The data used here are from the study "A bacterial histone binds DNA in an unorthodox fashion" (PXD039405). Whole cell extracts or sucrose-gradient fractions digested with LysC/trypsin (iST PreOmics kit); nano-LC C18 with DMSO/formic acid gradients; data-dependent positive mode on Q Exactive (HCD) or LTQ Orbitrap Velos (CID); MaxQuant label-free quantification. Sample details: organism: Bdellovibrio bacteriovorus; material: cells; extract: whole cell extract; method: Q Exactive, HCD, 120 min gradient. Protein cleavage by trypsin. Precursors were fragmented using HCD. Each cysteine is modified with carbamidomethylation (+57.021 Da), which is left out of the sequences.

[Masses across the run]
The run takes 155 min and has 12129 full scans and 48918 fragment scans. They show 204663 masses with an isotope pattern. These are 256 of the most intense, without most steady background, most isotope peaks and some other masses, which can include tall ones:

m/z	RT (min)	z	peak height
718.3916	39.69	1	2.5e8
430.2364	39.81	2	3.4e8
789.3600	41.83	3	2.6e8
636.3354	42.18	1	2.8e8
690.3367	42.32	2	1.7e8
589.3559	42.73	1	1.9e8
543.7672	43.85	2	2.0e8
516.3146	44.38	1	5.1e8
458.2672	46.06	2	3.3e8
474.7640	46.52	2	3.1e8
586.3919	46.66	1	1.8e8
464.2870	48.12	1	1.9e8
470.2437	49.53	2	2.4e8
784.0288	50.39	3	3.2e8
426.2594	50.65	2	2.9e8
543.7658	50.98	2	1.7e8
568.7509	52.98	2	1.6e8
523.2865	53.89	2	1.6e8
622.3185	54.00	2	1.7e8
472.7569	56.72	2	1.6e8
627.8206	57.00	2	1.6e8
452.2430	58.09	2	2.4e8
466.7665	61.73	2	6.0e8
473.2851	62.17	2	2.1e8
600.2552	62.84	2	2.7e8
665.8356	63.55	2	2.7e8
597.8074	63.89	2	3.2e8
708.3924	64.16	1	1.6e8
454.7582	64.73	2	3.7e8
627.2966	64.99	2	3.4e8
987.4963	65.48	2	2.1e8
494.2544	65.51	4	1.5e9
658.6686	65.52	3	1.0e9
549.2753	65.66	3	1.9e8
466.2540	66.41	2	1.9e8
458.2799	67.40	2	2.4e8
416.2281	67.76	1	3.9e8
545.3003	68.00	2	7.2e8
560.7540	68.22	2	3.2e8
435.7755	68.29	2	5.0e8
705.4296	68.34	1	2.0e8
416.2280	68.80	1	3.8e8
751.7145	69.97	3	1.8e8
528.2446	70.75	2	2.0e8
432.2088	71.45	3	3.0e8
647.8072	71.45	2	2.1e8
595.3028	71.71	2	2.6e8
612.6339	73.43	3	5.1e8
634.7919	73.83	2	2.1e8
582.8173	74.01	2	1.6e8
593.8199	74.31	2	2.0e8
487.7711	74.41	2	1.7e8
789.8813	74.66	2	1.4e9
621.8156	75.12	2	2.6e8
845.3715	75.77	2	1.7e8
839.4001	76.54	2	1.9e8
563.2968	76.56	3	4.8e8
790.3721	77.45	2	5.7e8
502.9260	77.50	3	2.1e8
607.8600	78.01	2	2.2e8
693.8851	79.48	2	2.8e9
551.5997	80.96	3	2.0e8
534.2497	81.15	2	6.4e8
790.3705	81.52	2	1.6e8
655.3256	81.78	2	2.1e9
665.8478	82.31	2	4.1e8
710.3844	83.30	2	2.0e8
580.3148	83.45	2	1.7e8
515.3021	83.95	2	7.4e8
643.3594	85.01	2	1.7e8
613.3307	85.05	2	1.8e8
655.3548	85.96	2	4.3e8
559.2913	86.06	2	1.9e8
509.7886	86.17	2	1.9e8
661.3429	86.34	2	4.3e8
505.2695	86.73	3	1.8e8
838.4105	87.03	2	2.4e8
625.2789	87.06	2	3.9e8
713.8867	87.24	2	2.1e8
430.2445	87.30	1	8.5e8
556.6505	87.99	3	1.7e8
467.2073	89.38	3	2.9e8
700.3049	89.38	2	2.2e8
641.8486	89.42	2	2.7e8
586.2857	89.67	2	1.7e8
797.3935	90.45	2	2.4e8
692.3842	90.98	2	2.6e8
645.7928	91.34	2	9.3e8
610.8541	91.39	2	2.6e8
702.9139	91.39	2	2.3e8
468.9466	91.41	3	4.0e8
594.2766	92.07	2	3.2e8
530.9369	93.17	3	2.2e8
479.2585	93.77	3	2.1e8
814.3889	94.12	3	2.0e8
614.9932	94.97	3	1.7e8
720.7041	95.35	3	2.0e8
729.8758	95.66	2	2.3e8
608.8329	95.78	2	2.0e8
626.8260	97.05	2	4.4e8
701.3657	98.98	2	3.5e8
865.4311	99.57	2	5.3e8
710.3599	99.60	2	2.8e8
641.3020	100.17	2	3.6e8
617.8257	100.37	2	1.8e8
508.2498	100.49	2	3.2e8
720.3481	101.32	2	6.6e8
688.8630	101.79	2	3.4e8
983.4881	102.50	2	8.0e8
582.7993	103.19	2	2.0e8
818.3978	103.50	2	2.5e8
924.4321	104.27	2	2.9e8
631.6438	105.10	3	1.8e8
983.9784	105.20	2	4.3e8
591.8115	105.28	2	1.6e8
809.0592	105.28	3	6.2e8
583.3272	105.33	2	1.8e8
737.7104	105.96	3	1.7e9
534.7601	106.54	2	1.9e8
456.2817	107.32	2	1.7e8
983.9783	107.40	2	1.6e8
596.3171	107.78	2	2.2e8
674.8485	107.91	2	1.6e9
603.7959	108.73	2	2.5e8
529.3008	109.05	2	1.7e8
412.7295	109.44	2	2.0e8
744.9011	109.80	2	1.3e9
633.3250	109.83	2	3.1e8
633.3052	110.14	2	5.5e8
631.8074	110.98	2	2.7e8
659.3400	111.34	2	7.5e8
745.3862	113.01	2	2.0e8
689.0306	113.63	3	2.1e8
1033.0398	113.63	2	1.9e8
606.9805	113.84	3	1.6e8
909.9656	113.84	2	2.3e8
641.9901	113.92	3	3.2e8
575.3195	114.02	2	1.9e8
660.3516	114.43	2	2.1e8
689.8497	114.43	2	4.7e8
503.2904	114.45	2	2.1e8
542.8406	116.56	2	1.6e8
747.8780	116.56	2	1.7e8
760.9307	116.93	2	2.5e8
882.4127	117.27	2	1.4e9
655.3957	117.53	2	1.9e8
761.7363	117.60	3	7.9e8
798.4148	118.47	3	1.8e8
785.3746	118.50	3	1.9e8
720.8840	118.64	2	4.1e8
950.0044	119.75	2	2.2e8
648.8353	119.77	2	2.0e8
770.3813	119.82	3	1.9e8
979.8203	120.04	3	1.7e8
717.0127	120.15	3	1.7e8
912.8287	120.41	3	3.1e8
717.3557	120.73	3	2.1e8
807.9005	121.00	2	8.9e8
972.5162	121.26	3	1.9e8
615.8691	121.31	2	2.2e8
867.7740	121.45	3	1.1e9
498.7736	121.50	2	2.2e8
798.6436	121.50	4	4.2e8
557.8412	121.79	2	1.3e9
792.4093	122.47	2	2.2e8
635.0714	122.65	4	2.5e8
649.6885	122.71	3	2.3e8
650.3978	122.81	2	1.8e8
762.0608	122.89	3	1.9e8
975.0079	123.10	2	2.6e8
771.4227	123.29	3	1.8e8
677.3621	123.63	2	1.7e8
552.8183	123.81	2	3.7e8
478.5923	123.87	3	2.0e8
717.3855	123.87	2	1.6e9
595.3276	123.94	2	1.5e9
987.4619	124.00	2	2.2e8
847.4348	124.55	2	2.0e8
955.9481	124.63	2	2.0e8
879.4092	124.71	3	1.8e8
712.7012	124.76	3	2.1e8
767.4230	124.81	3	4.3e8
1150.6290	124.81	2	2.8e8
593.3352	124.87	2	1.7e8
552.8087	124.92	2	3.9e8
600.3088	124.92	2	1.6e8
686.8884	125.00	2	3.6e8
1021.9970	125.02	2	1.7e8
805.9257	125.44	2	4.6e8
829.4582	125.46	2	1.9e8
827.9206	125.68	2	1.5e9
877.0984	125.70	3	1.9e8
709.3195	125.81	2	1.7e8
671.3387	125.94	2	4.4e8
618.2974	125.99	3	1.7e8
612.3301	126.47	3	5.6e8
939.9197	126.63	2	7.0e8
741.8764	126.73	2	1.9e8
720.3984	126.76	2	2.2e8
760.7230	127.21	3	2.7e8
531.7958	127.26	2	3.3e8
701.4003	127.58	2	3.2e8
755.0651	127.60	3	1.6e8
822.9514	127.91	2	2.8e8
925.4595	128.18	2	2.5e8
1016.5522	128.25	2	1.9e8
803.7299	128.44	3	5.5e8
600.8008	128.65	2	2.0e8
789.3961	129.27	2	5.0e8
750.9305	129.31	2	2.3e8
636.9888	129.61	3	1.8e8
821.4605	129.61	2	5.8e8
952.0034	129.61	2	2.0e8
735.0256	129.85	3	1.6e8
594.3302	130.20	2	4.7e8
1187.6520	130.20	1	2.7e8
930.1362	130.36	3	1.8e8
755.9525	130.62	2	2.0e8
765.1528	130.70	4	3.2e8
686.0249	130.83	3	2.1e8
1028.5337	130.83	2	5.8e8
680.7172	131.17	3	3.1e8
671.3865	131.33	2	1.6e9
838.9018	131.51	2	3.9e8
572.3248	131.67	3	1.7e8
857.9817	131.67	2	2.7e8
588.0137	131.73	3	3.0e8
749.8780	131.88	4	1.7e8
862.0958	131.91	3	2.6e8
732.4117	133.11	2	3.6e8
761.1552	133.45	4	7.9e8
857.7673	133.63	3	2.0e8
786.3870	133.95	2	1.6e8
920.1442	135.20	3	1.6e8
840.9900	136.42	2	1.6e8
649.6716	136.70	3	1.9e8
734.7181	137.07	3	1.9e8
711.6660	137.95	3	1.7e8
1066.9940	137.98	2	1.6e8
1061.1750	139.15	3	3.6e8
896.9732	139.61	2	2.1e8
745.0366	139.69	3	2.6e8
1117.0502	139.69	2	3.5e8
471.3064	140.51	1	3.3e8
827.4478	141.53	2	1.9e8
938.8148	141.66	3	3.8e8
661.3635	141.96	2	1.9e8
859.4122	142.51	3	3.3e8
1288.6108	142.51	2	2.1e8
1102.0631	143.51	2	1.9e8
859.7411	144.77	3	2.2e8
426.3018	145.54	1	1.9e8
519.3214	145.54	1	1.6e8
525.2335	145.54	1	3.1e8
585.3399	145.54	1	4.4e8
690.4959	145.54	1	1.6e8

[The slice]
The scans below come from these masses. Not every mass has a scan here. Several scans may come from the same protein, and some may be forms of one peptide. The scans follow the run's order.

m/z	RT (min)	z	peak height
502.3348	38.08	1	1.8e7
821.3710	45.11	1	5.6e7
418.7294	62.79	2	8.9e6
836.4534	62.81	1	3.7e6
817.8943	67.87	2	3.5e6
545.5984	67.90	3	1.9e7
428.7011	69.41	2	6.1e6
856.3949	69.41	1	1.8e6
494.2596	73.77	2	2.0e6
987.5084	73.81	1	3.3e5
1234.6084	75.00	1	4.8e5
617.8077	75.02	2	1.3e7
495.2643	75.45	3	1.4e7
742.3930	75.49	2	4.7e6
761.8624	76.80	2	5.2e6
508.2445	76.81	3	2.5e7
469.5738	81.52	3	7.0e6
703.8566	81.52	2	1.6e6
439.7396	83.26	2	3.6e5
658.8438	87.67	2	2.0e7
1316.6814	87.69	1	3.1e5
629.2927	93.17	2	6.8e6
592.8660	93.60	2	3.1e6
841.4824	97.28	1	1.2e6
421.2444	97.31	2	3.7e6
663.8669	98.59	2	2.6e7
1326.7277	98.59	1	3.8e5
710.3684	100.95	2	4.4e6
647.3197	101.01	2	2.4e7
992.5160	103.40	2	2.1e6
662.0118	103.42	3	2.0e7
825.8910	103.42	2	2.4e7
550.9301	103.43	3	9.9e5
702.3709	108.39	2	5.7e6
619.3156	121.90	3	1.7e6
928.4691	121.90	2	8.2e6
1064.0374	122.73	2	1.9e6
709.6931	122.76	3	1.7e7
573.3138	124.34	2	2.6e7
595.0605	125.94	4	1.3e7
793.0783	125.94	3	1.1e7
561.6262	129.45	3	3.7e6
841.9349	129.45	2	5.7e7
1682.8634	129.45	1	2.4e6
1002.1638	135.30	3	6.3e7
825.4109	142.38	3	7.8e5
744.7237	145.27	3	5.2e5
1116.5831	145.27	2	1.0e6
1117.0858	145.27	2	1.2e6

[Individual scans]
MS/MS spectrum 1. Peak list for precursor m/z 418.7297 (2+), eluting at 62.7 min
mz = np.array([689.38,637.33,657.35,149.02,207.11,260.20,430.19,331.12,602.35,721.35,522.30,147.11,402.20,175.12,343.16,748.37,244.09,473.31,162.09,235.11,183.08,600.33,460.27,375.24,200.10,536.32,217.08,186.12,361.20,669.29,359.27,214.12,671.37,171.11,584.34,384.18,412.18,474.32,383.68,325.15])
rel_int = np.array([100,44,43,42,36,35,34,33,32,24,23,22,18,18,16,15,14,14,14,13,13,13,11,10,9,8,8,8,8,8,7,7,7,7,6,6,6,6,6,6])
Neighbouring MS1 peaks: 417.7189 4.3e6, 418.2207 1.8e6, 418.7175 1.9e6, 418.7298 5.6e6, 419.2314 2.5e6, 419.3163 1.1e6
Fragment assignments:
y(1) 147.11
a(2) 207.11
b(2) 235.11
y(2) 260.20
int ENV-H2O 325.15
int SEN 331.12
int ENV 343.16
y(3) 359.27
int SENV 430.19
y(4) 473.31
y(5)-H2O 584.34
y(5) 602.35
y(6)-H2O 671.37
y(6) 689.38
Potential peptides:
1. FSENVLK, near certain, 99%

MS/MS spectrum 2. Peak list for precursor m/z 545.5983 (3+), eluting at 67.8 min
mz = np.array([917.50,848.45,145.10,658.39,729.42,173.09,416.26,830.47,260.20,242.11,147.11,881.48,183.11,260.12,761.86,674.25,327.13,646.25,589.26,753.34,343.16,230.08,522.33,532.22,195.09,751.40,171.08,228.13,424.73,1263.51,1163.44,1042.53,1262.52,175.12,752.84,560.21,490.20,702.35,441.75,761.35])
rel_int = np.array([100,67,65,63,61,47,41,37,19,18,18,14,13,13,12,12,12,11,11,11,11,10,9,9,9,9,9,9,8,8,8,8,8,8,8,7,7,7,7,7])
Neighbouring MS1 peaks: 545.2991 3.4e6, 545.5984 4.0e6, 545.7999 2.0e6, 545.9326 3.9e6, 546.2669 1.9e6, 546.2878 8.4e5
Fragment assignments:
y(1) 147.11
b(2) 228.13
int GGD 230.08
y(2) 260.20
int PGGD 327.13
b(3) 343.16
y(8)(2+) 424.73
int PGGDY 490.20
y(4) 522.33
int PGGDYV 589.26
y(7) 751.40
y(14)-NH3(2+) 752.84
y(14)-NH3(2+) 13C 753.34
y(14)(2+) 761.35
y(14)(2+) 13C 761.86
y(8) 848.45
y(10) 1042.53
Potential peptides:
1. INDSYGHPGGDYVLK, near certain, 99%
Probable co-eluting peptide: TASTALEGIAR, 2+, precursor 545.30. Ions: b(2) 173.09, y(1) 175.12, b(3) 260.12, y(4) 416.26, y(6) 658.39, y(7) 729.42, y(8) 830.47, y(9) 917.50

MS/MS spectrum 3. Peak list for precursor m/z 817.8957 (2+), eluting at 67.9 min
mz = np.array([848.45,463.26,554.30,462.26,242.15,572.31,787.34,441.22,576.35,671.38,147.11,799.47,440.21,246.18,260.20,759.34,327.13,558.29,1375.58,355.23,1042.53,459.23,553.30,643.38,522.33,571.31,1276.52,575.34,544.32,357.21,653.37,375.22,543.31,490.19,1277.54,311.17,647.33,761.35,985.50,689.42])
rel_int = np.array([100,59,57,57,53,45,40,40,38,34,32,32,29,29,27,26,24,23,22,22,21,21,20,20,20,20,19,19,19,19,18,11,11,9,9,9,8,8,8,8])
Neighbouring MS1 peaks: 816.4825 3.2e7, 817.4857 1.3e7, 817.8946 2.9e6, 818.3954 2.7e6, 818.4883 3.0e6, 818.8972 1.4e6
Same neutral mass as scan 2, in a different charge state and at about the same time. The peaks in common include that scan's y(1), y(2), y(4), y(8), y(10) and y(14)(2+).
Fragment assignments:
y(1) 147.11
y(2) 260.20
int PGGD 327.13
int PGGDY 490.19
y(4) 522.33
a(7) 759.34
y(14)(2+) 761.35
b(7) 787.34
y(8) 848.45
y(9) 985.50
y(10) 1042.53
b(12) 1276.52
b(13) 1375.58
Potential peptides:
1. INDSYGHPGGDYVLK, near certain, 99%

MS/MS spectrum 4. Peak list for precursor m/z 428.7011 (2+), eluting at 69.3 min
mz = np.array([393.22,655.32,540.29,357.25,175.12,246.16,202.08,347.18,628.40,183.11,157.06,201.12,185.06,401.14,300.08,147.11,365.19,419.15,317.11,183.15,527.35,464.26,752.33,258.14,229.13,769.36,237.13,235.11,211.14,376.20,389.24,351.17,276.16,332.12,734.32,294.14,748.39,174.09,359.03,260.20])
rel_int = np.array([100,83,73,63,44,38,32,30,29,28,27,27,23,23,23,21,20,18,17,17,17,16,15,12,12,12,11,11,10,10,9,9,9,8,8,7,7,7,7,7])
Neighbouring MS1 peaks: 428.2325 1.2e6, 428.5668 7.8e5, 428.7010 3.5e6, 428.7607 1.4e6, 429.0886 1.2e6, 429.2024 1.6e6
Fragment assignments:
a(2) 174.09
y(1) 175.12
b(2)-NH3 185.06
b(2) 202.08
y(2)-NH3 229.13
y(2) 246.16
b(3)-NH3 300.08
b(3) 317.11
y(3)-NH3 376.20
y(3) 393.22
y(4) 540.29
y(5) 655.32
y(6)-NH3 752.33
y(6) 769.36
Potential peptides:
1. SNDFFAR, near certain, 99%

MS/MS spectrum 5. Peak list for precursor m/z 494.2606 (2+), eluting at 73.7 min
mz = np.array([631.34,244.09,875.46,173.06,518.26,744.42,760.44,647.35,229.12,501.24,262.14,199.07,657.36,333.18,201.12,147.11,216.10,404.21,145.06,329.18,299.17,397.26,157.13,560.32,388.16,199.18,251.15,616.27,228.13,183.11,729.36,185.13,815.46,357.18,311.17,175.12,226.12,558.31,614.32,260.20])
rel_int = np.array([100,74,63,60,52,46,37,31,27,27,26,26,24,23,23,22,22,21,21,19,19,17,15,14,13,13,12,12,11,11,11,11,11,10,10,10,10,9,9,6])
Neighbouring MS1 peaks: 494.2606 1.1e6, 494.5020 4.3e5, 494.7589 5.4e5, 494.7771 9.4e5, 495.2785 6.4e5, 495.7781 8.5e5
Fragment assignments:
a(2) 145.06
y(1) 147.11
int AL-CO 157.13
b(2) 173.06
int AL 185.13
a(3) 216.10
int LN 228.13
b(3) 244.09
y(2) 262.14
int LNA 299.17
a(4) 329.18
y(3) 333.18
b(4) 357.18
y(4) 404.21
y(5) 518.26
y(6)-NH3 614.32
y(6) 631.34
y(7) 744.42
y(8) 815.46
Potential peptides:
1. N[+0.9840]GALLNAADK, near certain, 98%

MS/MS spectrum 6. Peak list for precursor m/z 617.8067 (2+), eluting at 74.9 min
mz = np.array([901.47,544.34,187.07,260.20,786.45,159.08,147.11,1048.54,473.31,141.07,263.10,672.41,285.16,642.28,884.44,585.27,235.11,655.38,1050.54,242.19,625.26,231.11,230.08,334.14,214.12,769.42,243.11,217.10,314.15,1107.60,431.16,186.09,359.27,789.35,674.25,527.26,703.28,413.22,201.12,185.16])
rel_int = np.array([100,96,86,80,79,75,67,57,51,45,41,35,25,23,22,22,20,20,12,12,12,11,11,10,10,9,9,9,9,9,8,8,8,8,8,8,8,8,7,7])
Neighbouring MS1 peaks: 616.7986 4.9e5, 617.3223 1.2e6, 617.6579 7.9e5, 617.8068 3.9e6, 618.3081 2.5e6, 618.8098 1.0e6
Fragment assignments:
y(1) 147.11
a(2) 159.08
int AN 186.09
b(2) 187.07
int NV 214.12
int DN 230.08
int FD-CO 235.11
y(2)-H2O 242.19
int NQ 243.11
y(2) 260.20
int FD 263.10
int ANV 285.16
int NQA 314.15
b(3) 334.14
y(3) 359.27
int QANV 413.22
b(4)-H2O 431.16
y(4) 473.31
y(5) 544.34
y(6)-NH3 655.38
y(6) 672.41
y(7)-NH3 769.42
y(7) 786.45
y(8)-NH3 884.44
y(8) 901.47
y(9) 1048.54
Potential peptides:
1. GEFDNQANVLK, near certain, 99%

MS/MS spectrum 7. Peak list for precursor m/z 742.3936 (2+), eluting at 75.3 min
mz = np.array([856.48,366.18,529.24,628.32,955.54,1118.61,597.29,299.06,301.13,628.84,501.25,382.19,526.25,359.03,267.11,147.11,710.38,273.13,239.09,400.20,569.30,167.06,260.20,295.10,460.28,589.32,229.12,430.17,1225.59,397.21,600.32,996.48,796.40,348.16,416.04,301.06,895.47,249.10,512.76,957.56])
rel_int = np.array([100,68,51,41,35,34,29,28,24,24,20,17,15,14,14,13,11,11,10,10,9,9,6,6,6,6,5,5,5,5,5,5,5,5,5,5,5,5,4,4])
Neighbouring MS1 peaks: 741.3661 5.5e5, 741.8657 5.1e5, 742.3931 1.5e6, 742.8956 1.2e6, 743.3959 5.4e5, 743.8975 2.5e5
Fragment assignments:
y(1) 147.11
b(2) 229.12
int EH-H2O 249.10
y(2) 260.20
int EH 267.11
int HY-CO 273.13
int HY 301.13
b(3)-H2O 348.16
b(3) 366.18
int PAVE 397.21
int HYV 400.20
int EHY 430.17
y(4) 460.28
a(4) 501.25
b(9)(2+) 512.76
int PAVEE 526.25
b(4) 529.24
y(5) 589.32
int PAVEEA 597.29
b(7) 796.40
y(8) 856.48
b(8) 895.47
y(9) 955.54
y(10) 1118.61
Potential peptides:
1. VEHYVPAVEEAIK, near certain, 99%

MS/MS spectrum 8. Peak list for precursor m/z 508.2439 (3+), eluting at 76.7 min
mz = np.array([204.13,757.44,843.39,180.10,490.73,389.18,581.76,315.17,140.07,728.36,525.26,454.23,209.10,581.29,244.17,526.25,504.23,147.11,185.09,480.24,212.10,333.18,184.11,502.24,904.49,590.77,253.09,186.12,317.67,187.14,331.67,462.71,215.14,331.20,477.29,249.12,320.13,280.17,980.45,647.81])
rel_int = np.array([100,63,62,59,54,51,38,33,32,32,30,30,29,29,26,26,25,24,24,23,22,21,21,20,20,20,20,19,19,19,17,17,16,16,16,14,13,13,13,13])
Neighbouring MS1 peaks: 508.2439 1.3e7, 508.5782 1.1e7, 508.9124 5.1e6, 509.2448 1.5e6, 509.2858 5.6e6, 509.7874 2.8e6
Fragment assignments:
y(1) 147.11
y(2)-H2O 186.12
int TI-CO 187.14
y(2) 204.13
int AH 209.10
b(2)-H2O 212.10
int TI 215.14
int FT 249.12
int HD 253.09
y(3)-H2O 315.17
b(6)-H2O(2+) 331.67
y(3) 333.18
b(7)-H2O(2+) 389.18
b(4)-H2O 454.23
b(8)-H2O(2+) 462.71
y(4) 480.24
y(8)(2+) 490.73
precursor-H2O(3+) 502.24
b(5)-H2O 525.26
y(9)(2+) 526.25
y(5) 581.29
y(10)-H2O(2+) 581.76
y(10)(2+) 590.77
y(6) 728.36
y(7) 843.39
y(8) 980.45
Potential peptides:
1. QTIEAHDFTFEGK, near certain, 99%

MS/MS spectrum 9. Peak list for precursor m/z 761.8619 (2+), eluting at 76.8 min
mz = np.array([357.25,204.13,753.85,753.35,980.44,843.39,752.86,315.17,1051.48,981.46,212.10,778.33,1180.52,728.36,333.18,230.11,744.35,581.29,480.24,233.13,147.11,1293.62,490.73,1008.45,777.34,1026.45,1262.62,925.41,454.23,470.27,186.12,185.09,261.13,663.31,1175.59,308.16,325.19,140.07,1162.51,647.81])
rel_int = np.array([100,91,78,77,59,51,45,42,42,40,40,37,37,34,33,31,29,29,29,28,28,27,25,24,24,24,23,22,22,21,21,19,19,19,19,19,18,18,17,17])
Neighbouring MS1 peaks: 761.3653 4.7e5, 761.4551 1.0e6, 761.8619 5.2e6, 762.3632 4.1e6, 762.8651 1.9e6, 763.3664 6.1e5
The same neutral mass as scan 8, in a different charge state and at about the same time. Recurring here: that scan's y(2), y(3), y(4), y(5), y(6), y(7), y(8) and y(8)(2+).
Fragment assignments:
y(1) 147.11
y(2)-H2O 186.12
y(2) 204.13
b(2)-H2O 212.10
b(2) 230.11
y(3)-H2O 315.17
b(3)-H2O 325.19
y(3) 333.18
b(4)-H2O 454.23
y(4) 480.24
y(8)(2+) 490.73
y(5) 581.29
b(6)-NH3 663.31
y(6) 728.36
precursor-H2O(2+) 752.86
precursor-NH3(2+) 753.35
precursor-NH3(2+) 13C 753.85
b(7)-H2O 777.34
b(7)-NH3 778.33
y(7) 843.39
b(8)-NH3 925.41
y(8) 980.44
b(9)-NH3 1026.45
y(9) 1051.48
y(10)-H2O 1162.51
y(10) 1180.52
y(11) 1293.62
Potential peptides:
1. QTIEAHDFTFEGK, near certain, 99%

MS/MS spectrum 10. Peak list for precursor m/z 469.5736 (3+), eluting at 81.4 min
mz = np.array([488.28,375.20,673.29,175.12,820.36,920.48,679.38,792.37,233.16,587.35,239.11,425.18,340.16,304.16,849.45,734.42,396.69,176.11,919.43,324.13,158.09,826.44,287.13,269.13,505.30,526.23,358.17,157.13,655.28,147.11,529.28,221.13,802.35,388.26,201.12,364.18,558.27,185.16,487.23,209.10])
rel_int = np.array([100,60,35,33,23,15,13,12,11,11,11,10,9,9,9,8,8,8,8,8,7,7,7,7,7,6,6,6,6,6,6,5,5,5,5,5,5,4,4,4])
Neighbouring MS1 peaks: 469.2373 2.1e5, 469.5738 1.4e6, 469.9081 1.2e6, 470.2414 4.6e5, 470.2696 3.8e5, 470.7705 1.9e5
Fragment assignments:
y(1)-NH3 158.09
y(1) 175.12
int HA 209.10
a(2) 221.13
int TH 239.11
y(2)-NH3 287.13
y(2) 304.16
int HAD 324.13
int TTH 340.16
y(3)-NH3 358.17
y(3) 375.20
int THAD 425.18
b(4) 487.23
y(4) 488.28
y(9)(2+) 529.28
b(5) 558.27
y(5) 587.35
b(6)-H2O 655.28
b(6) 673.29
y(6) 734.42
a(7) 792.37
b(7)-H2O 802.35
b(7) 820.36
y(7) 849.45
b(8) 919.43
y(8) 920.48
Potential peptides:
1. FTTHADFVLAER, near certain, 99%

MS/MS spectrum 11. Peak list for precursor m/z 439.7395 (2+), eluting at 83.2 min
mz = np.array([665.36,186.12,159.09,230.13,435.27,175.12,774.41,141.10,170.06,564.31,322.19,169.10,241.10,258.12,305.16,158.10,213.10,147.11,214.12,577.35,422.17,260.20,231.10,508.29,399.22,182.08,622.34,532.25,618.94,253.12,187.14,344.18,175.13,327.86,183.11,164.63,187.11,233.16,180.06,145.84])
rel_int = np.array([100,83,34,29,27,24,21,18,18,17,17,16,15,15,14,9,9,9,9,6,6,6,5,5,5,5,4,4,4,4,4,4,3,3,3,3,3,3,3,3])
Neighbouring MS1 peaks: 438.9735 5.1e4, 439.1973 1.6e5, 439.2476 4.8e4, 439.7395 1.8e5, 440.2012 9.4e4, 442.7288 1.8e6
Fragment assignments:
y(1) 175.12
a(2) 186.12
b(2) 214.12
int TE 231.10
y(2)-NH3 305.16
y(2) 322.19
int TEL 344.18
y(3) 435.27
y(4) 564.31
y(5) 665.36
Potential peptides:
1. NVTELFR, near certain, 99%

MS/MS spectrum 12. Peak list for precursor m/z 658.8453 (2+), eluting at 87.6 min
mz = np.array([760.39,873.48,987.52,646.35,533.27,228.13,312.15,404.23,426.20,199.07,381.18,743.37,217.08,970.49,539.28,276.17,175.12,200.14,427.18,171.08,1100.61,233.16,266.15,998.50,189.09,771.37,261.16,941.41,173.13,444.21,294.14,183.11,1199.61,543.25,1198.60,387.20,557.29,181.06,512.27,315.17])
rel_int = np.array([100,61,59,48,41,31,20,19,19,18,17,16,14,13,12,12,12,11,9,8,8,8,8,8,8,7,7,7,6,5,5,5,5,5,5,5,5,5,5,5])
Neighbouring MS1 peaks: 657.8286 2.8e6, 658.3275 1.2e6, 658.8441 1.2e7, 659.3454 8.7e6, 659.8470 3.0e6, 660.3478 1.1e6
Fragment assignments:
y(1) 175.12
a(2) 189.09
b(2)-H2O 199.07
int LN-CO 200.14
b(2) 217.08
int LN 228.13
y(2) 276.17
b(3)-H2O 312.15
y(5)-NH3(2+) 315.17
y(3)-NH3 387.20
y(3) 404.23
b(4)-H2O 426.20
b(4)-NH3 427.18
b(4) 444.21
y(4) 533.27
b(5)-H2O 539.28
b(5) 557.29
y(5) 646.35
y(6)-NH3 743.37
y(6) 760.39
y(7) 873.48
y(8)-NH3 970.49
y(8) 987.52
y(9) 1100.61
Potential peptides:
1. ESLNLNLEQTR, near certain, 99%

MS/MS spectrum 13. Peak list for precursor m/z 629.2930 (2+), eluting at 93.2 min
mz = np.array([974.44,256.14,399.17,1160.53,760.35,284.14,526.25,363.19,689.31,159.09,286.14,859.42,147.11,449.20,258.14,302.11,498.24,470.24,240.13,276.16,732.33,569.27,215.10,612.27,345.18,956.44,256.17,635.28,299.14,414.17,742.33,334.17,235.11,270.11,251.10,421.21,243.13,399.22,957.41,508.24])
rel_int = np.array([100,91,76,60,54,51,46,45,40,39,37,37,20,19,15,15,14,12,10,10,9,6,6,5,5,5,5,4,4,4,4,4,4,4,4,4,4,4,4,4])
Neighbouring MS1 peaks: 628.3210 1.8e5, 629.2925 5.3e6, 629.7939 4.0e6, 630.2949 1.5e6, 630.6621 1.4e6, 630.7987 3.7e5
Fragment assignments:
y(1) 147.11
immonium W 159.09
int DV 215.10
int AY 235.11
int YS 251.10
a(2) 256.14
y(2)-H2O 258.14
y(2) 276.16
b(2) 284.14
int DVA 286.14
int WD 302.11
int VAY 334.17
y(3)-H2O 345.18
y(3) 363.19
b(3) 399.17
int YYS 414.17
y(7)-H2O(2+) 421.21
int DVAY 449.20
a(4) 470.24
b(4) 498.24
y(4)-H2O 508.24
y(4) 526.25
b(5) 569.27
y(5) 689.31
b(6) 732.33
y(6)-H2O 742.33
y(6) 760.35
y(7) 859.42
y(8)-H2O 956.44
y(8)-NH3 957.41
y(8) 974.44
y(9) 1160.53
Potential peptides:
1. PWDVAYYSEK, near certain, 99%

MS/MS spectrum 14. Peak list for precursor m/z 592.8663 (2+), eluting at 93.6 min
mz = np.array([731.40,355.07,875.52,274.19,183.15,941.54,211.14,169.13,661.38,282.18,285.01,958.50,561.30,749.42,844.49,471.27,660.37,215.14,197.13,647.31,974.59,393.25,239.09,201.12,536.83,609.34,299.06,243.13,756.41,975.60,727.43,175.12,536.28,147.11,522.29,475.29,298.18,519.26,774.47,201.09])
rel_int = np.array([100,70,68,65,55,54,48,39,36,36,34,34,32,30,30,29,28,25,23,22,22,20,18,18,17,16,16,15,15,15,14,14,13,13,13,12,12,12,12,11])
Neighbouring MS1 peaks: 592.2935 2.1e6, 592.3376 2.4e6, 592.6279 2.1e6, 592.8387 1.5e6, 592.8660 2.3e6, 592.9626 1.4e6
Fragment assignments:
y(1) 147.11
a(2) 183.15
b(2) 211.14
int PVT 298.18
b(4)-H2O 393.25
y(5) 475.29
y(7) 661.38
y(8) 774.47
y(9) 875.52
y(10) 974.59
Potential peptides:
1. IPVTISVGVATK, near certain, 99%
Probable co-eluting peptide: KQDFQYSEGVAEFVK, 3+, precursor 592.29. Ions: b(4) 519.26, y(4) 522.29, b(5) 647.31, y(7) 749.42

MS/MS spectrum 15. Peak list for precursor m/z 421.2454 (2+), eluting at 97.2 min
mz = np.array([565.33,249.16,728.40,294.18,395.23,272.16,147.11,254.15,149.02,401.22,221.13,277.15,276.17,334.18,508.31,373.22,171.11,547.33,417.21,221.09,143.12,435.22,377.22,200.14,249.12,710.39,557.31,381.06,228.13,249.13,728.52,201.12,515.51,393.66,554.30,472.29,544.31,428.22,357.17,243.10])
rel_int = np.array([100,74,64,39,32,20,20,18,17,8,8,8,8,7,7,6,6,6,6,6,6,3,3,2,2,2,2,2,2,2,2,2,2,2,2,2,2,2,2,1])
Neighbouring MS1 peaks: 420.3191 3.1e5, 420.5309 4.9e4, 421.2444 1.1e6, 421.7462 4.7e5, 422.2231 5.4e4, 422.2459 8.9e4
Fragment assignments:
int GL-CO 143.12
y(1) 147.11
int GL 171.11
int YG 221.09
int TF-CO 221.13
int TF 249.12
a(2) 249.16
int GLT-H2O 254.15
int GLT 272.16
y(2)-H2O 276.17
b(2) 277.15
y(2) 294.18
b(3) 334.18
y(3)-H2O 377.22
y(3) 395.23
int YGLT 435.22
y(4) 508.31
y(5)-H2O 547.33
y(5) 565.33
y(6)-H2O 710.39
y(6) 728.40
Potential peptides:
1. LYGLTFK, near certain, 99%

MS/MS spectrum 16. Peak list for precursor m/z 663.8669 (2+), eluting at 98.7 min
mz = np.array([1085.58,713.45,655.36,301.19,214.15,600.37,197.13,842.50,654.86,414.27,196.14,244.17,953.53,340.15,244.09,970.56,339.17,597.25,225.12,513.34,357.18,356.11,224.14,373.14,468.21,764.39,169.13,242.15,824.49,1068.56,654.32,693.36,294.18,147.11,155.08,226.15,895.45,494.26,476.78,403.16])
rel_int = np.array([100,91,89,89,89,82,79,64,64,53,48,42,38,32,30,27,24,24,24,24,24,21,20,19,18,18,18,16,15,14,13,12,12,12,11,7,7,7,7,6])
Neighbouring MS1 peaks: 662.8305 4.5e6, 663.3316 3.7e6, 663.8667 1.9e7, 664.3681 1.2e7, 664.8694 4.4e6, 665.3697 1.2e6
Fragment assignments:
y(1) 147.11
int GP 155.08
a(2) 214.15
b(2)-H2O 224.14
b(2)-NH3 225.12
y(2)-H2O 226.15
b(2) 242.15
int DQ 244.09
y(2) 244.17
y(3) 301.19
b(3)-H2O 339.17
b(3)-NH3 340.15
b(3) 357.18
int DQE 373.14
y(4) 414.27
b(4)-NH3 468.21
y(9)-H2O(2+) 476.78
y(5) 513.34
b(5)-NH3 597.25
y(6) 600.37
precursor-H2O(2+) 654.86
precursor-H2O(2+) 13C 655.36
y(7) 713.45
y(8)-H2O 824.49
y(8) 842.50
b(8)-H2O 895.45
y(9)-NH3 953.53
y(9) 970.56
y(10)-NH3 1068.56
y(10) 1085.58
Potential peptides:
1. QIDQELSVLGPK, near certain, 99%

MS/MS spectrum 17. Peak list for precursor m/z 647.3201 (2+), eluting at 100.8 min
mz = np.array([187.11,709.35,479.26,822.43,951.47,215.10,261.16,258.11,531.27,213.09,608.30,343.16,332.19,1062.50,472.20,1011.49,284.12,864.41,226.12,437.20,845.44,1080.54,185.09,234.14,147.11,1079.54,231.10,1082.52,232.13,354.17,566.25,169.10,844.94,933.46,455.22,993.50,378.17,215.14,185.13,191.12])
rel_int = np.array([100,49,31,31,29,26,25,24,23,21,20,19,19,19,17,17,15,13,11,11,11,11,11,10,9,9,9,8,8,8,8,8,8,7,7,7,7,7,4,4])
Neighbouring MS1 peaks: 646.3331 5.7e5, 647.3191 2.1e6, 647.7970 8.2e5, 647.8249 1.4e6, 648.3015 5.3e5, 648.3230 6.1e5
Fragment assignments:
y(1) 147.11
a(2) 187.11
int TE-H2O 213.09
b(2) 215.10
int LT 215.14
int TE 231.10
int QE 258.11
y(2) 261.16
y(3) 332.19
b(3) 343.16
int TEF 378.17
b(4) 472.20
y(4) 479.26
y(9)-H2O(2+) 531.27
y(5) 608.30
y(6) 709.35
y(7) 822.43
y(8)-H2O 933.46
y(8) 951.47
y(9)-NH3 1062.50
y(9) 1079.54
y(9) 13C 1080.54
Potential peptides:
1. DVQELTEFANK, near certain, 99%

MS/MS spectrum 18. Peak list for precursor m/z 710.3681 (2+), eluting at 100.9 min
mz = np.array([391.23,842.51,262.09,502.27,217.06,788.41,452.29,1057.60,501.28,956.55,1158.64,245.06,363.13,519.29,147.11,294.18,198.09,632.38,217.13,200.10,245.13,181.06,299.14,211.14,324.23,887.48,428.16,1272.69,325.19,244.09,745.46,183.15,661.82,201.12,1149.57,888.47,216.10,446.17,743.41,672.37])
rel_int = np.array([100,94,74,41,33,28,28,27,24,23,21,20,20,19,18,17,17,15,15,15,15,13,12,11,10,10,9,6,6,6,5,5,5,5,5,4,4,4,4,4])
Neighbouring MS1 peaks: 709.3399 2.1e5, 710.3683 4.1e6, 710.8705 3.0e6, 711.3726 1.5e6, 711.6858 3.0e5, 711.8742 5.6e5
Fragment assignments:
y(1) 147.11
int PL-CO 183.15
b(2)-CH4SO 198.09
int PL 211.14
int NT 216.10
int PF-CO 217.13
b(2)-NH3 245.06
int PF 245.13
b(2) 262.09
y(2) 294.18
b(3)-CH4SO 299.14
int PLL 324.23
int NPL 325.19
b(3) 363.13
y(3) 391.23
b(4)-H2O 446.17
int PLLQ 452.29
y(4)-H2O 501.28
y(4)-NH3 502.27
y(4) 519.29
y(5) 632.38
y(6) 745.46
y(7) 842.51
y(8) 956.55
y(9) 1057.60
y(11) 1272.69
Potential peptides:
1. M[+15.9949]NTTNPLLQPFK, near certain, 99%

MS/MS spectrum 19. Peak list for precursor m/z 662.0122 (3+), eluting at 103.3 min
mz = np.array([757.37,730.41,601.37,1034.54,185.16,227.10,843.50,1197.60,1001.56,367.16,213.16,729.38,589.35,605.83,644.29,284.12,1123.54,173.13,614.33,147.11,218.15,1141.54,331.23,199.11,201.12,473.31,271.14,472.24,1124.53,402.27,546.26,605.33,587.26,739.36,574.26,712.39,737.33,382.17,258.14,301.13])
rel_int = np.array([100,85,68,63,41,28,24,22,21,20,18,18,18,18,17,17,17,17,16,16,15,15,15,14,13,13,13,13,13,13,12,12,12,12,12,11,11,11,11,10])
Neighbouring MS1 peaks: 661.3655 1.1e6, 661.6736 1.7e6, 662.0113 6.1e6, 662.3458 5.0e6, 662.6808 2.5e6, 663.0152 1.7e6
Fragment assignments:
y(1) 147.11
int PE-CO 199.11
y(2)-NH3 201.12
y(2) 218.15
int PE 227.10
b(2) 258.14
int GAAA 271.14
int PEG 284.12
y(3) 331.23
y(4) 402.27
b(4) 472.24
y(5) 473.31
b(5) 587.26
y(7) 601.37
y(13)-H2O(2+) 605.33
y(13)-H2O(2+) 13C 605.83
y(13)(2+) 614.33
b(6) 644.29
y(8)-H2O 712.39
a(7) 729.38
y(8) 730.41
b(7)-H2O 739.36
b(7) 757.37
y(9) 843.50
y(11) 1001.56
b(11) 1141.54
Potential peptides:
1. KEDVDGLPEGTLEGAAALAK, near certain, 99%

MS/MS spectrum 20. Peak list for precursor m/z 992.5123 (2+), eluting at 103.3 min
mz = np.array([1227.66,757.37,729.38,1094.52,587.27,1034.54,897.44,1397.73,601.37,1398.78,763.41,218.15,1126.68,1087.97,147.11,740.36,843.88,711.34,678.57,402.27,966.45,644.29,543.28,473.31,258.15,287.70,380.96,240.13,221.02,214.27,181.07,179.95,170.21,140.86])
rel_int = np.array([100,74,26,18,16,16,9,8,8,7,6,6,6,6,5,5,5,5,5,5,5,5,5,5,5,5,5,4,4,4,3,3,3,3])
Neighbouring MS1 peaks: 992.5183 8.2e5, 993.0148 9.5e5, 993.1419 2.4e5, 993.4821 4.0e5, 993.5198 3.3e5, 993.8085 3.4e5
The same neutral mass as scan 19, in a different charge state and at about the same time. The peaks in common include that scan's b(5), b(6), b(7), y(1), y(2), y(4), y(5) and y(7).
Fragment assignments:
y(1) 147.11
y(2) 218.15
b(2)-H2O 240.13
b(2) 258.15
y(4) 402.27
y(5) 473.31
b(5) 587.27
y(7) 601.37
b(6) 644.29
a(7) 729.38
b(7) 757.37
b(9)-NH3 966.45
y(13) 1227.66
Potential peptides:
1. KEDVDGLPEGTLEGAAALAK, very likely, 90%

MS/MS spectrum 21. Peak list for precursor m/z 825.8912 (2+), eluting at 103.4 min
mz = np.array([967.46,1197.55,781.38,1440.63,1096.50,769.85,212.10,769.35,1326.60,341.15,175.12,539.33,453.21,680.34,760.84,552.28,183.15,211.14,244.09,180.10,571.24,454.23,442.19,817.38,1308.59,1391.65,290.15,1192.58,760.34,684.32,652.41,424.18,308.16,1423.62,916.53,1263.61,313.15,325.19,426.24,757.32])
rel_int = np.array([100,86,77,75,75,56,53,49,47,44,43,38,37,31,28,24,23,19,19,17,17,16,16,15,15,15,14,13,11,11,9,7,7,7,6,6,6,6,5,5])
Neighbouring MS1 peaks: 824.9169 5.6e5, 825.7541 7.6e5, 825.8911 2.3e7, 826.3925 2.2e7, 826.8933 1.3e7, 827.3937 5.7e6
Fragment assignments:
y(1) 175.12
a(2) 183.15
b(2) 211.14
int PN 212.10
int NE 244.09
y(2) 290.15
b(3)-NH3 308.16
b(3) 325.19
int PNE 341.15
a(4) 426.24
int PNET 442.19
y(3) 453.21
b(4) 454.23
y(4) 552.28
int PNETE 571.24
y(5) 680.34
b(6) 684.32
int PNETEW 757.32
y(12)-H2O(2+) 760.34
y(12)-NH3(2+) 760.84
y(12)(2+) 769.35
y(12)(2+) 13C 769.85
y(6) 781.38
precursor-NH3(2+) 817.38
y(7) 967.46
y(8) 1096.50
y(9) 1197.55
y(10)-H2O 1308.59
y(10) 1326.60
y(11) 1440.63
Potential peptides:
1. LPNETEWTQVYDR, near certain, 99%

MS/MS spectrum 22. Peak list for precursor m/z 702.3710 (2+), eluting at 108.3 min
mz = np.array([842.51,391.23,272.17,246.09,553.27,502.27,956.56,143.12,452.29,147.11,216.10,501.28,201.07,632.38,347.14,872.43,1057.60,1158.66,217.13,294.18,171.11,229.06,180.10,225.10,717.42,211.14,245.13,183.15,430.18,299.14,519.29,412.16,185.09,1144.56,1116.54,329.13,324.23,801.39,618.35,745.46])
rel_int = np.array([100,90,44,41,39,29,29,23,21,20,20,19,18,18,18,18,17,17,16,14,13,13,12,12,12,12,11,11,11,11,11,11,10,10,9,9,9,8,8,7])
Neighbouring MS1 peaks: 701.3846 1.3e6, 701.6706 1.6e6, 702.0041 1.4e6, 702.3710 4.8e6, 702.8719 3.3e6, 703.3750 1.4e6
Relative to scan 18, the neutral mass is about 15.99 Da lighter. Recurring here: that scan's y(2), y(3), y(4), y(5), y(6), y(7), y(8) and y(9). Shifted by that mass: scan 18's b(2) to 246.09, b(3) to 347.14.
Fragment assignments:
y(1) 147.11
int PL-CO 183.15
int PL 211.14
int NT 216.10
int PF-CO 217.13
b(2)-NH3 229.06
int PF 245.13
b(2) 246.09
y(2) 294.18
int PLL 324.23
b(3)-H2O 329.13
b(3) 347.14
y(3) 391.23
b(4)-H2O 430.18
int PLLQ 452.29
y(4)-H2O 501.28
y(4)-NH3 502.27
y(4) 519.29
y(5) 632.38
y(6) 745.46
y(7) 842.51
y(8) 956.56
y(9) 1057.60
Potential peptides:
1. MNTTNPLLQPFK, near certain, 99%

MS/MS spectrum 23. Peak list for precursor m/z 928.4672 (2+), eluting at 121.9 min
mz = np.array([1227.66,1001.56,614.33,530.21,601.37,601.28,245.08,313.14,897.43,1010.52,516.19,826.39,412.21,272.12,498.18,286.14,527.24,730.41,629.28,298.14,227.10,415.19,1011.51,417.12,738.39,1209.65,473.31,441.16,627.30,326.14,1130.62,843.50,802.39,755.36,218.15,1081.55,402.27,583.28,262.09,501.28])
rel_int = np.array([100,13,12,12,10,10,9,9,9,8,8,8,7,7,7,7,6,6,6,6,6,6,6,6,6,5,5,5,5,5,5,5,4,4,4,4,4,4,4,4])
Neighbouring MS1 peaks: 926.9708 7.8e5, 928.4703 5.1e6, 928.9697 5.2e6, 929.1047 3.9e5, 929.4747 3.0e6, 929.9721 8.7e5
Compared with scan 20, this peptide measures about 128.09 Da lighter. Shared peaks include that scan's y(2), y(4), y(5), y(7) and y(13). Shifted by that mass: scan 20's b(6) to 516.19 (b(5) here), b(7) to 629.28 (b(6) here).
Fragment assignments:
y(2) 218.15
int PE 227.10
b(2) 245.08
int VDG 272.12
int DGL 286.14
b(3)-H2O 326.14
y(4) 402.27
b(4)-H2O 441.16
y(5) 473.31
b(5)-H2O 498.18
y(11)(2+) 501.28
b(5) 516.19
a(6) 601.28
y(7) 601.37
y(13)(2+) 614.33
int PEGTLE 627.30
b(6) 629.28
y(8) 730.41
y(9) 843.50
y(11) 1001.56
y(12) 1130.62
y(13)-H2O 1209.65
y(13) 1227.66
Potential peptides:
1. EDVDGLPEGTLEGAAALAK, near certain, 99%

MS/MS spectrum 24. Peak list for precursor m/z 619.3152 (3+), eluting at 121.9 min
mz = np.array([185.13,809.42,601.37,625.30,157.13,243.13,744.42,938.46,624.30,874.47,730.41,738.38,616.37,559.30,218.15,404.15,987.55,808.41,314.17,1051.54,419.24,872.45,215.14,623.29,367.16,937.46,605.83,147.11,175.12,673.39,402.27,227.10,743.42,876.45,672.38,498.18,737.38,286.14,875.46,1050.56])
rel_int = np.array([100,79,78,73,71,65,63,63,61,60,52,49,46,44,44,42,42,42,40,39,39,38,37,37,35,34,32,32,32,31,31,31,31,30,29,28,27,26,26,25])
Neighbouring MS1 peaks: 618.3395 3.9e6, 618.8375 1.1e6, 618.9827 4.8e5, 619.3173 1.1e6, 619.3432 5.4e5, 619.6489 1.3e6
Same neutral mass as scan 23, in a different charge state and at about the same time. Recurring here: that scan's y(2), y(4), y(7) and y(8).
Fragment assignments:
y(1) 147.11
y(2) 218.15
y(4) 402.27
b(5)-H2O 498.18
y(7) 601.37
y(8) 730.41
Potential peptides:
1. EDVDGLPEGTLEGAAALAK, very likely, 90%

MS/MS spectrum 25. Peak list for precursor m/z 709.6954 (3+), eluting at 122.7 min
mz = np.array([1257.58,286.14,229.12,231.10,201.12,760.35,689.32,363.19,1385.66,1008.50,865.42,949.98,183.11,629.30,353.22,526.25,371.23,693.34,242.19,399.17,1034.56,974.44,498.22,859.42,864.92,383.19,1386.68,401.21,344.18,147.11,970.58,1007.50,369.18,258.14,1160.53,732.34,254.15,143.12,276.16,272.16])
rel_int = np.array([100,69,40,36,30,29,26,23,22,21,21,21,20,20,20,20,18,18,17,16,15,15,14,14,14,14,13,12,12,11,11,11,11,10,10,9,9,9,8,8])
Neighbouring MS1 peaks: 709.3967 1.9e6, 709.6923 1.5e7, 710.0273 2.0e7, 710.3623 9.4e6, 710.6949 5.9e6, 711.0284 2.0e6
Against scan 13, this peptide measures about 869.49 Da heavier. Recurring here: that scan's y(2), y(3), y(4), y(5), y(6), y(7), y(8) and y(9).
Fragment assignments:
y(1) 147.11
a(2) 201.12
b(2) 229.12
int TE 231.10
int IK 242.19
int GLT-H2O 254.15
a(3) 258.14
int GLT 272.16
y(2) 276.16
b(3) 286.14
int LTE 344.18
int EIK-H2O 353.22
y(3) 363.19
int EIK 371.23
int PWD 399.17
y(4) 526.25
y(10)(2+) 629.30
y(5) 689.32
y(11)(2+) 693.34
int PWDVAY 732.34
y(6) 760.35
y(7) 859.42
y(14)(2+) 864.92
y(14)(2+) 13C 865.42
y(16)(2+) 949.98
y(8) 974.44
y(17)(2+) 1007.50
y(9) 1160.53
y(10) 1257.58
y(11) 1385.66
Potential peptides:
1. LDGLTEIKPWDVAYYSEK, near certain, 99%

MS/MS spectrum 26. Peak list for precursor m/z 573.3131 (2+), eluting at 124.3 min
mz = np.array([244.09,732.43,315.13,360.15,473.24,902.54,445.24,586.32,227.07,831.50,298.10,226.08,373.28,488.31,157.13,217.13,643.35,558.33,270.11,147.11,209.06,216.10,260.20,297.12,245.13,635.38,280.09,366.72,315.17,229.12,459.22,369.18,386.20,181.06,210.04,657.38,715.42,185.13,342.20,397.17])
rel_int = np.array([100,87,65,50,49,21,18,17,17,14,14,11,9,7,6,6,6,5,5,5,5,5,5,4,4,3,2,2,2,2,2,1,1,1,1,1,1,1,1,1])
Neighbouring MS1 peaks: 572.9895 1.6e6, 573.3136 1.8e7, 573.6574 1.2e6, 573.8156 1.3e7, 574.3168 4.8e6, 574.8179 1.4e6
Fragment assignments:
y(1) 147.11
a(2) 216.10
int PF-CO 217.13
b(2)-H2O 226.08
b(2)-NH3 227.07
int DL 229.12
b(2) 244.09
int PF 245.13
y(2) 260.20
b(3)-H2O 297.12
b(3)-NH3 298.10
b(3) 315.13
int DLI 342.20
int PFD 360.15
y(6)(2+) 366.72
y(3) 373.28
b(4)-NH3 397.17
int VPFD 459.22
int PFDL 473.24
y(4) 488.31
int PFDLI 586.32
y(5) 635.38
y(6) 732.43
y(7) 831.50
y(8) 902.54
Potential peptides:
1. DQAVPFDLIK, near certain, 99%

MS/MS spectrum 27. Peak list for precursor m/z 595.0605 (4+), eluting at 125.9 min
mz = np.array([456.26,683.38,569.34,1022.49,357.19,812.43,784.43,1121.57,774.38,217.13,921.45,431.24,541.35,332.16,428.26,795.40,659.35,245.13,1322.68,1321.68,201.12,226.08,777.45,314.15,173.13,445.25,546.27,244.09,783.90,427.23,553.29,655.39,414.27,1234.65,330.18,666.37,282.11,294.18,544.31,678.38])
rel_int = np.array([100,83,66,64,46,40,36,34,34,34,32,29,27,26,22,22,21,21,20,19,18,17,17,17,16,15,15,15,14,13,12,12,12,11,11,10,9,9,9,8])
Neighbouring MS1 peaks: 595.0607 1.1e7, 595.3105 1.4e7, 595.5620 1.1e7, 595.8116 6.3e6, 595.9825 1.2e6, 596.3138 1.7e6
Fragment assignments:
int SL-CO 173.13
int SL 201.12
int PF-CO 217.13
int NE-H2O 226.08
int NE 244.09
int PF 245.13
y(2) 294.18
int PFS-H2O 314.15
y(5)(2+) 330.18
int PFS 332.16
b(3) 357.19
a(4) 428.26
y(3) 431.24
int PFSL 445.25
b(4) 456.26
a(5) 541.35
int PFSLV 544.31
y(4) 546.27
b(5) 569.34
a(6) 655.39
y(5) 659.35
b(6) 683.38
y(6) 774.38
a(7) 784.43
b(7)-NH3 795.40
b(7) 812.43
y(7) 921.45
y(8) 1022.49
y(9) 1121.57
y(10) 1234.65
y(11) 1321.68
y(11) 13C 1322.68
Potential peptides:
1. RAEVLNEPFSLVTFDIDHFK, near certain, 99%

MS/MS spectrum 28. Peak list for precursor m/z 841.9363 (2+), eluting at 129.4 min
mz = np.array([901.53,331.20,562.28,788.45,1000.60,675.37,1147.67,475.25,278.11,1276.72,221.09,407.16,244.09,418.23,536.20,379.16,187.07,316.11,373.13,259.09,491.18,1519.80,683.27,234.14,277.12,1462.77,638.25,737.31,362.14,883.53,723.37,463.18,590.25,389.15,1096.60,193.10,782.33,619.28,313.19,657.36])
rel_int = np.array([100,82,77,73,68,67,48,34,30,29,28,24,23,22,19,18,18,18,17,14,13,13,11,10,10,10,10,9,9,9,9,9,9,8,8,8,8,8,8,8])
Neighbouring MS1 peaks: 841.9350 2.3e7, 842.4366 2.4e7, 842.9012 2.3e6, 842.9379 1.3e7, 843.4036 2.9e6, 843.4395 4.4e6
Fragment assignments:
int GE 187.07
a(2) 193.10
b(2) 221.09
y(2) 234.14
int GGE 244.09
int EE 259.09
int EF 277.12
b(3) 278.11
y(3)-H2O 313.19
int GEE 316.11
y(3) 331.20
int GGEE 373.13
a(4) 379.16
b(4)-H2O 389.15
b(4) 407.16
y(4) 418.23
int GEEF 463.18
y(5) 475.25
b(5) 536.20
y(6) 562.28
y(7)-H2O 657.36
y(7) 675.37
b(6) 683.27
b(7) 782.33
y(8) 788.45
y(9)-H2O 883.53
y(9) 901.53
y(10) 1000.60
y(11) 1147.67
y(12) 1276.72
y(14) 1462.77
y(15) 1519.80
Potential peptides:
1. YGGEEFVLLLSGSPSK, near certain, 99%

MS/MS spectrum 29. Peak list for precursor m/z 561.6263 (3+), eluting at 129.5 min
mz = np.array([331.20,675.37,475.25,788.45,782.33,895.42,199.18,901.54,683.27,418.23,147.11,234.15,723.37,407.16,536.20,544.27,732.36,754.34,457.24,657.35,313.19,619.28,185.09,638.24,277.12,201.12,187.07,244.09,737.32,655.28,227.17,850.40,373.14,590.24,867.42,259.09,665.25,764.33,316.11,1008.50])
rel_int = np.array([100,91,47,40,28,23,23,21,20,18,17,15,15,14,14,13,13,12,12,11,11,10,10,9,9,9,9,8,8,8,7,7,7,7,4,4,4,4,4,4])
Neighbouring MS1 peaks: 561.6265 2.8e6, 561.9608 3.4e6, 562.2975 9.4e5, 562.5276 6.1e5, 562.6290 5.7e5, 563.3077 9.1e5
Same neutral mass as scan 28, at another charge and at about the same time. Recurring here: scan 28's b(7), y(2), y(3), y(4), y(5), y(7), y(8) and y(9).
Fragment assignments:
y(1) 147.11
int SP 185.09
int GE 187.07
int LL-CO 199.18
int LS 201.12
int LL 227.17
y(2) 234.15
int GGE 244.09
int EE 259.09
int EF 277.12
y(3)-H2O 313.19
int GEE 316.11
y(3) 331.20
b(4) 407.16
y(4) 418.23
y(5)-H2O 457.24
y(5) 475.25
b(5) 536.20
y(6)-H2O 544.27
y(7)-H2O 657.35
b(6)-H2O 665.25
y(7) 675.37
b(6) 683.27
a(7) 754.34
b(7)-H2O 764.33
b(7) 782.33
y(8) 788.45
a(8) 867.42
b(8) 895.42
y(9) 901.54
b(9) 1008.50
Potential peptides:
1. YGGEEFVLLLSGSPSK, near certain, 99%

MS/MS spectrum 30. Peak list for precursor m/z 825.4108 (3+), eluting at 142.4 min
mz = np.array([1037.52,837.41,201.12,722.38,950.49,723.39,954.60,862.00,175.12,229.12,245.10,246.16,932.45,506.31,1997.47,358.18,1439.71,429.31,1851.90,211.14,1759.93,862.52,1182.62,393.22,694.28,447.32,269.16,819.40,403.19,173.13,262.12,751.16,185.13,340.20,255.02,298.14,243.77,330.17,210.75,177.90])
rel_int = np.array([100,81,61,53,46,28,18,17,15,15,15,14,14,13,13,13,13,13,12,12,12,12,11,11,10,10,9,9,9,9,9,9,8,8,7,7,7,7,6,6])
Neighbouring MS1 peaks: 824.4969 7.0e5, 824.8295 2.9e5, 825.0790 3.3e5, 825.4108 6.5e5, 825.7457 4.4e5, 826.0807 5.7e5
Fragment assignments:
y(1) 175.12
int AL 185.13
a(2) 201.12
b(2) 229.12
int PM[+15.9949] 245.10
y(2) 246.16
int PM[+15.9949]L 358.18
y(3) 393.22
y(4) 506.31
y(6) 722.38
precursor-NH3(3+) 819.40
y(7) 837.41
y(8) 950.49
y(9) 1037.52
y(13) 1439.71
Potential peptides:
1. DIYPM[+15.9949]LTALSSDISLDSEIFAR selected as M+1, very likely, 90%

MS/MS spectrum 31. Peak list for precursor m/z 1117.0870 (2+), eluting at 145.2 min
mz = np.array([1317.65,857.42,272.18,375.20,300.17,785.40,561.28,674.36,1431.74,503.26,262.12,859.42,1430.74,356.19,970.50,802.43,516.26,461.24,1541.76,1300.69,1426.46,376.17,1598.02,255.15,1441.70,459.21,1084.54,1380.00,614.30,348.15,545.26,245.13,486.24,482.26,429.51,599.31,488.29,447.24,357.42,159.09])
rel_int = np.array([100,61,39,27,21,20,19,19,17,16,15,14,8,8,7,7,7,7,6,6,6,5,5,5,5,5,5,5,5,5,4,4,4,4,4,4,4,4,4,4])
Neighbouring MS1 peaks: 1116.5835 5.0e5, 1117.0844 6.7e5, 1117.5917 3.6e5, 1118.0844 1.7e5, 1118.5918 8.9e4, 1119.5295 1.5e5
Fragment assignments:
immonium W 159.09
int PF 245.13
int FN 262.12
a(2) 272.18
b(2) 300.17
int PSY 348.15
int NLQ 356.19
int IFN 375.20
int PFM 376.17
b(3) 447.24
int IPSY 461.24
y(4) 482.26
int IFNL 488.29
int FNLQ 503.26
b(4) 561.28
b(5) 674.36
b(6)-NH3 785.40
b(6) 802.43
y(7) 857.42
y(11) 1317.65
y(12) 1430.74
y(12) 13C 1431.74
y(13)-NH3 1541.76
Potential peptides:
1. WIFNLQIPSYLPFMTYAK selected as M+1, near certain, 99%

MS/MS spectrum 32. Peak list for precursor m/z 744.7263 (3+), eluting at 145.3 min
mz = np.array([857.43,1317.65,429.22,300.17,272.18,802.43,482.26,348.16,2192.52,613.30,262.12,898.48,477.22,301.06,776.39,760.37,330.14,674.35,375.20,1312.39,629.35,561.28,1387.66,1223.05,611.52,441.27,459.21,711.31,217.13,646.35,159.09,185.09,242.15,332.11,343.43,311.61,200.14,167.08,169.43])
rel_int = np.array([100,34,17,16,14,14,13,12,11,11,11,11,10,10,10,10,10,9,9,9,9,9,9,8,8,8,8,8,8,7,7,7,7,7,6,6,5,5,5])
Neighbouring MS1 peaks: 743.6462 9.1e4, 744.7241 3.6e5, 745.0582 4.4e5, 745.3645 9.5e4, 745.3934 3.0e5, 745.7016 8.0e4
Fragment assignments:
immonium W 159.09
int PS-H2O 167.08
int PS 185.09
y(2)-H2O 200.14
int LQ 242.15
int FN 262.12
a(2) 272.18
b(2) 300.17
int PSY-H2O 330.14
int PSY 348.16
int IFN 375.20
y(7)(2+) 429.22
int PFMT 477.22
y(4) 482.26
b(4) 561.28
y(5) 613.30
b(5) 674.35
int PFMTYA 711.31
y(6) 760.37
b(6) 802.43
y(7) 857.43
b(7)-NH3 898.48
y(11) 1317.65
Potential peptides:
1. WIFNLQIPSYLPFMTYAK, near certain, 99%

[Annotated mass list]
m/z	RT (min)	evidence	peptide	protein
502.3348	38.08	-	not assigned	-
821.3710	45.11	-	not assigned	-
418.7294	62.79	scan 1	FSENVLK	dcp
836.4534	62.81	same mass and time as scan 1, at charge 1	FSENVLK	dcp
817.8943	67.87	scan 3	INDSYGHPGGDYVLK	diguanylate cyclase (Q6MPU8)
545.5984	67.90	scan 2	INDSYGHPGGDYVLK	diguanylate cyclase (Q6MPU8)
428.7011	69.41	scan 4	SNDFFAR	diguanylate cyclase (Q6MPU8)
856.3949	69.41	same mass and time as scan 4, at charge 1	SNDFFAR	diguanylate cyclase (Q6MPU8)
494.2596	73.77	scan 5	N[+0.9840]GALLNAADK	dcp
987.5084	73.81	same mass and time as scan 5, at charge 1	N[+0.9840]GALLNAADK	dcp
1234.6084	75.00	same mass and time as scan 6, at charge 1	GEFDNQANVLK	dcp
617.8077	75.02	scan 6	GEFDNQANVLK	dcp
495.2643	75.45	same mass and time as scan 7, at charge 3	VEHYVPAVEEAIK	dcp
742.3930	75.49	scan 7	VEHYVPAVEEAIK	dcp
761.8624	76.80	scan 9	QTIEAHDFTFEGK	diguanylate cyclase (Q6MPU8)
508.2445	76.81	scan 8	QTIEAHDFTFEGK	diguanylate cyclase (Q6MPU8)
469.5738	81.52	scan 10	FTTHADFVLAER	dcp
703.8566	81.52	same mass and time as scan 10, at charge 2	FTTHADFVLAER	dcp
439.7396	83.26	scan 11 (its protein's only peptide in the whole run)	NVTELFR	Lipoprotein (Q6MNL7) (rests on one peptide)
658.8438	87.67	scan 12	ESLNLNLEQTR	dcp
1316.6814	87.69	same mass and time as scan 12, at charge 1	ESLNLNLEQTR	dcp
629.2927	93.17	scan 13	PWDVAYYSEK	dcp
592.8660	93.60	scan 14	IPVTISVGVATK	diguanylate cyclase (Q6MPU8)
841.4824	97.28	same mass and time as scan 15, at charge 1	LYGLTFK	dcp
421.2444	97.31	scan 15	LYGLTFK	dcp
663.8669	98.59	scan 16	QIDQELSVLGPK	dcp
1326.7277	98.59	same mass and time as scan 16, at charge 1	QIDQELSVLGPK	dcp
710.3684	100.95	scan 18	M[+15.9949]NTTNPLLQPFK	dcp
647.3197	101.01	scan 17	DVQELTEFANK	dcp
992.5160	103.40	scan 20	KEDVDGLPEGTLEGAAALAK	dcp
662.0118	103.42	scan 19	KEDVDGLPEGTLEGAAALAK	dcp
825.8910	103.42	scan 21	LPNETEWTQVYDR	diguanylate cyclase (Q6MPU8)
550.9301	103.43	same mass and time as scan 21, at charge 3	LPNETEWTQVYDR	diguanylate cyclase (Q6MPU8)
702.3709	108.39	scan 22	MNTTNPLLQPFK	dcp
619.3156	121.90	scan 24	EDVDGLPEGTLEGAAALAK	dcp
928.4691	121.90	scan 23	EDVDGLPEGTLEGAAALAK	dcp
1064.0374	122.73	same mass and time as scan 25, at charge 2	LDGLTEIKPWDVAYYSEK	dcp
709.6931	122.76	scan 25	LDGLTEIKPWDVAYYSEK	dcp
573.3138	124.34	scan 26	DQAVPFDLIK	dcp
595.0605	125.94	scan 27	RAEVLNEPFSLVTFDIDHFK	diguanylate cyclase (Q6MPU8)
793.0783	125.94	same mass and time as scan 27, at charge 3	RAEVLNEPFSLVTFDIDHFK	diguanylate cyclase (Q6MPU8)
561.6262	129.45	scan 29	YGGEEFVLLLSGSPSK	diguanylate cyclase (Q6MPU8)
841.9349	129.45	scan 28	YGGEEFVLLLSGSPSK	diguanylate cyclase (Q6MPU8)
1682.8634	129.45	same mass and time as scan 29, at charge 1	YGGEEFVLLLSGSPSK	diguanylate cyclase (Q6MPU8)
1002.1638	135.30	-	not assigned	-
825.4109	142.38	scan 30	DIYPM[+15.9949]LTALSSDISLDSEIFAR selected as M+1	dcp
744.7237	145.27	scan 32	WIFNLQIPSYLPFMTYAK	dcp
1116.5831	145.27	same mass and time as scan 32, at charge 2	WIFNLQIPSYLPFMTYAK	dcp
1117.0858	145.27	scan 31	WIFNLQIPSYLPFMTYAK selected as M+1	dcp

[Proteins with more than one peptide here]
- Scans 1, 5, 6, 7, 10, 12, 13, 15, 16, 17, 18, 19, 20, 22, 23, 24, 25, 26, 30, 31 and 32: 17 peptides of Peptidyl-dipeptidase (dcp, Q6MII6). These scans cover residues 1-12, 15-37, 94-115, 124-134, 146-155, 160-178, 190-209, 217-234, 253-263, 277-288, 314-342 and 375-381 of its 679 residues.
- Scans 2, 3, 4, 8, 9, 14, 21, 27, 28 and 29: 7 peptides of diguanylate cyclase (Bd0742, Q6MPU8). These scans cover residues 181-200, 202-216, 229-251, 262-274 and 276-300 of its 320 residues.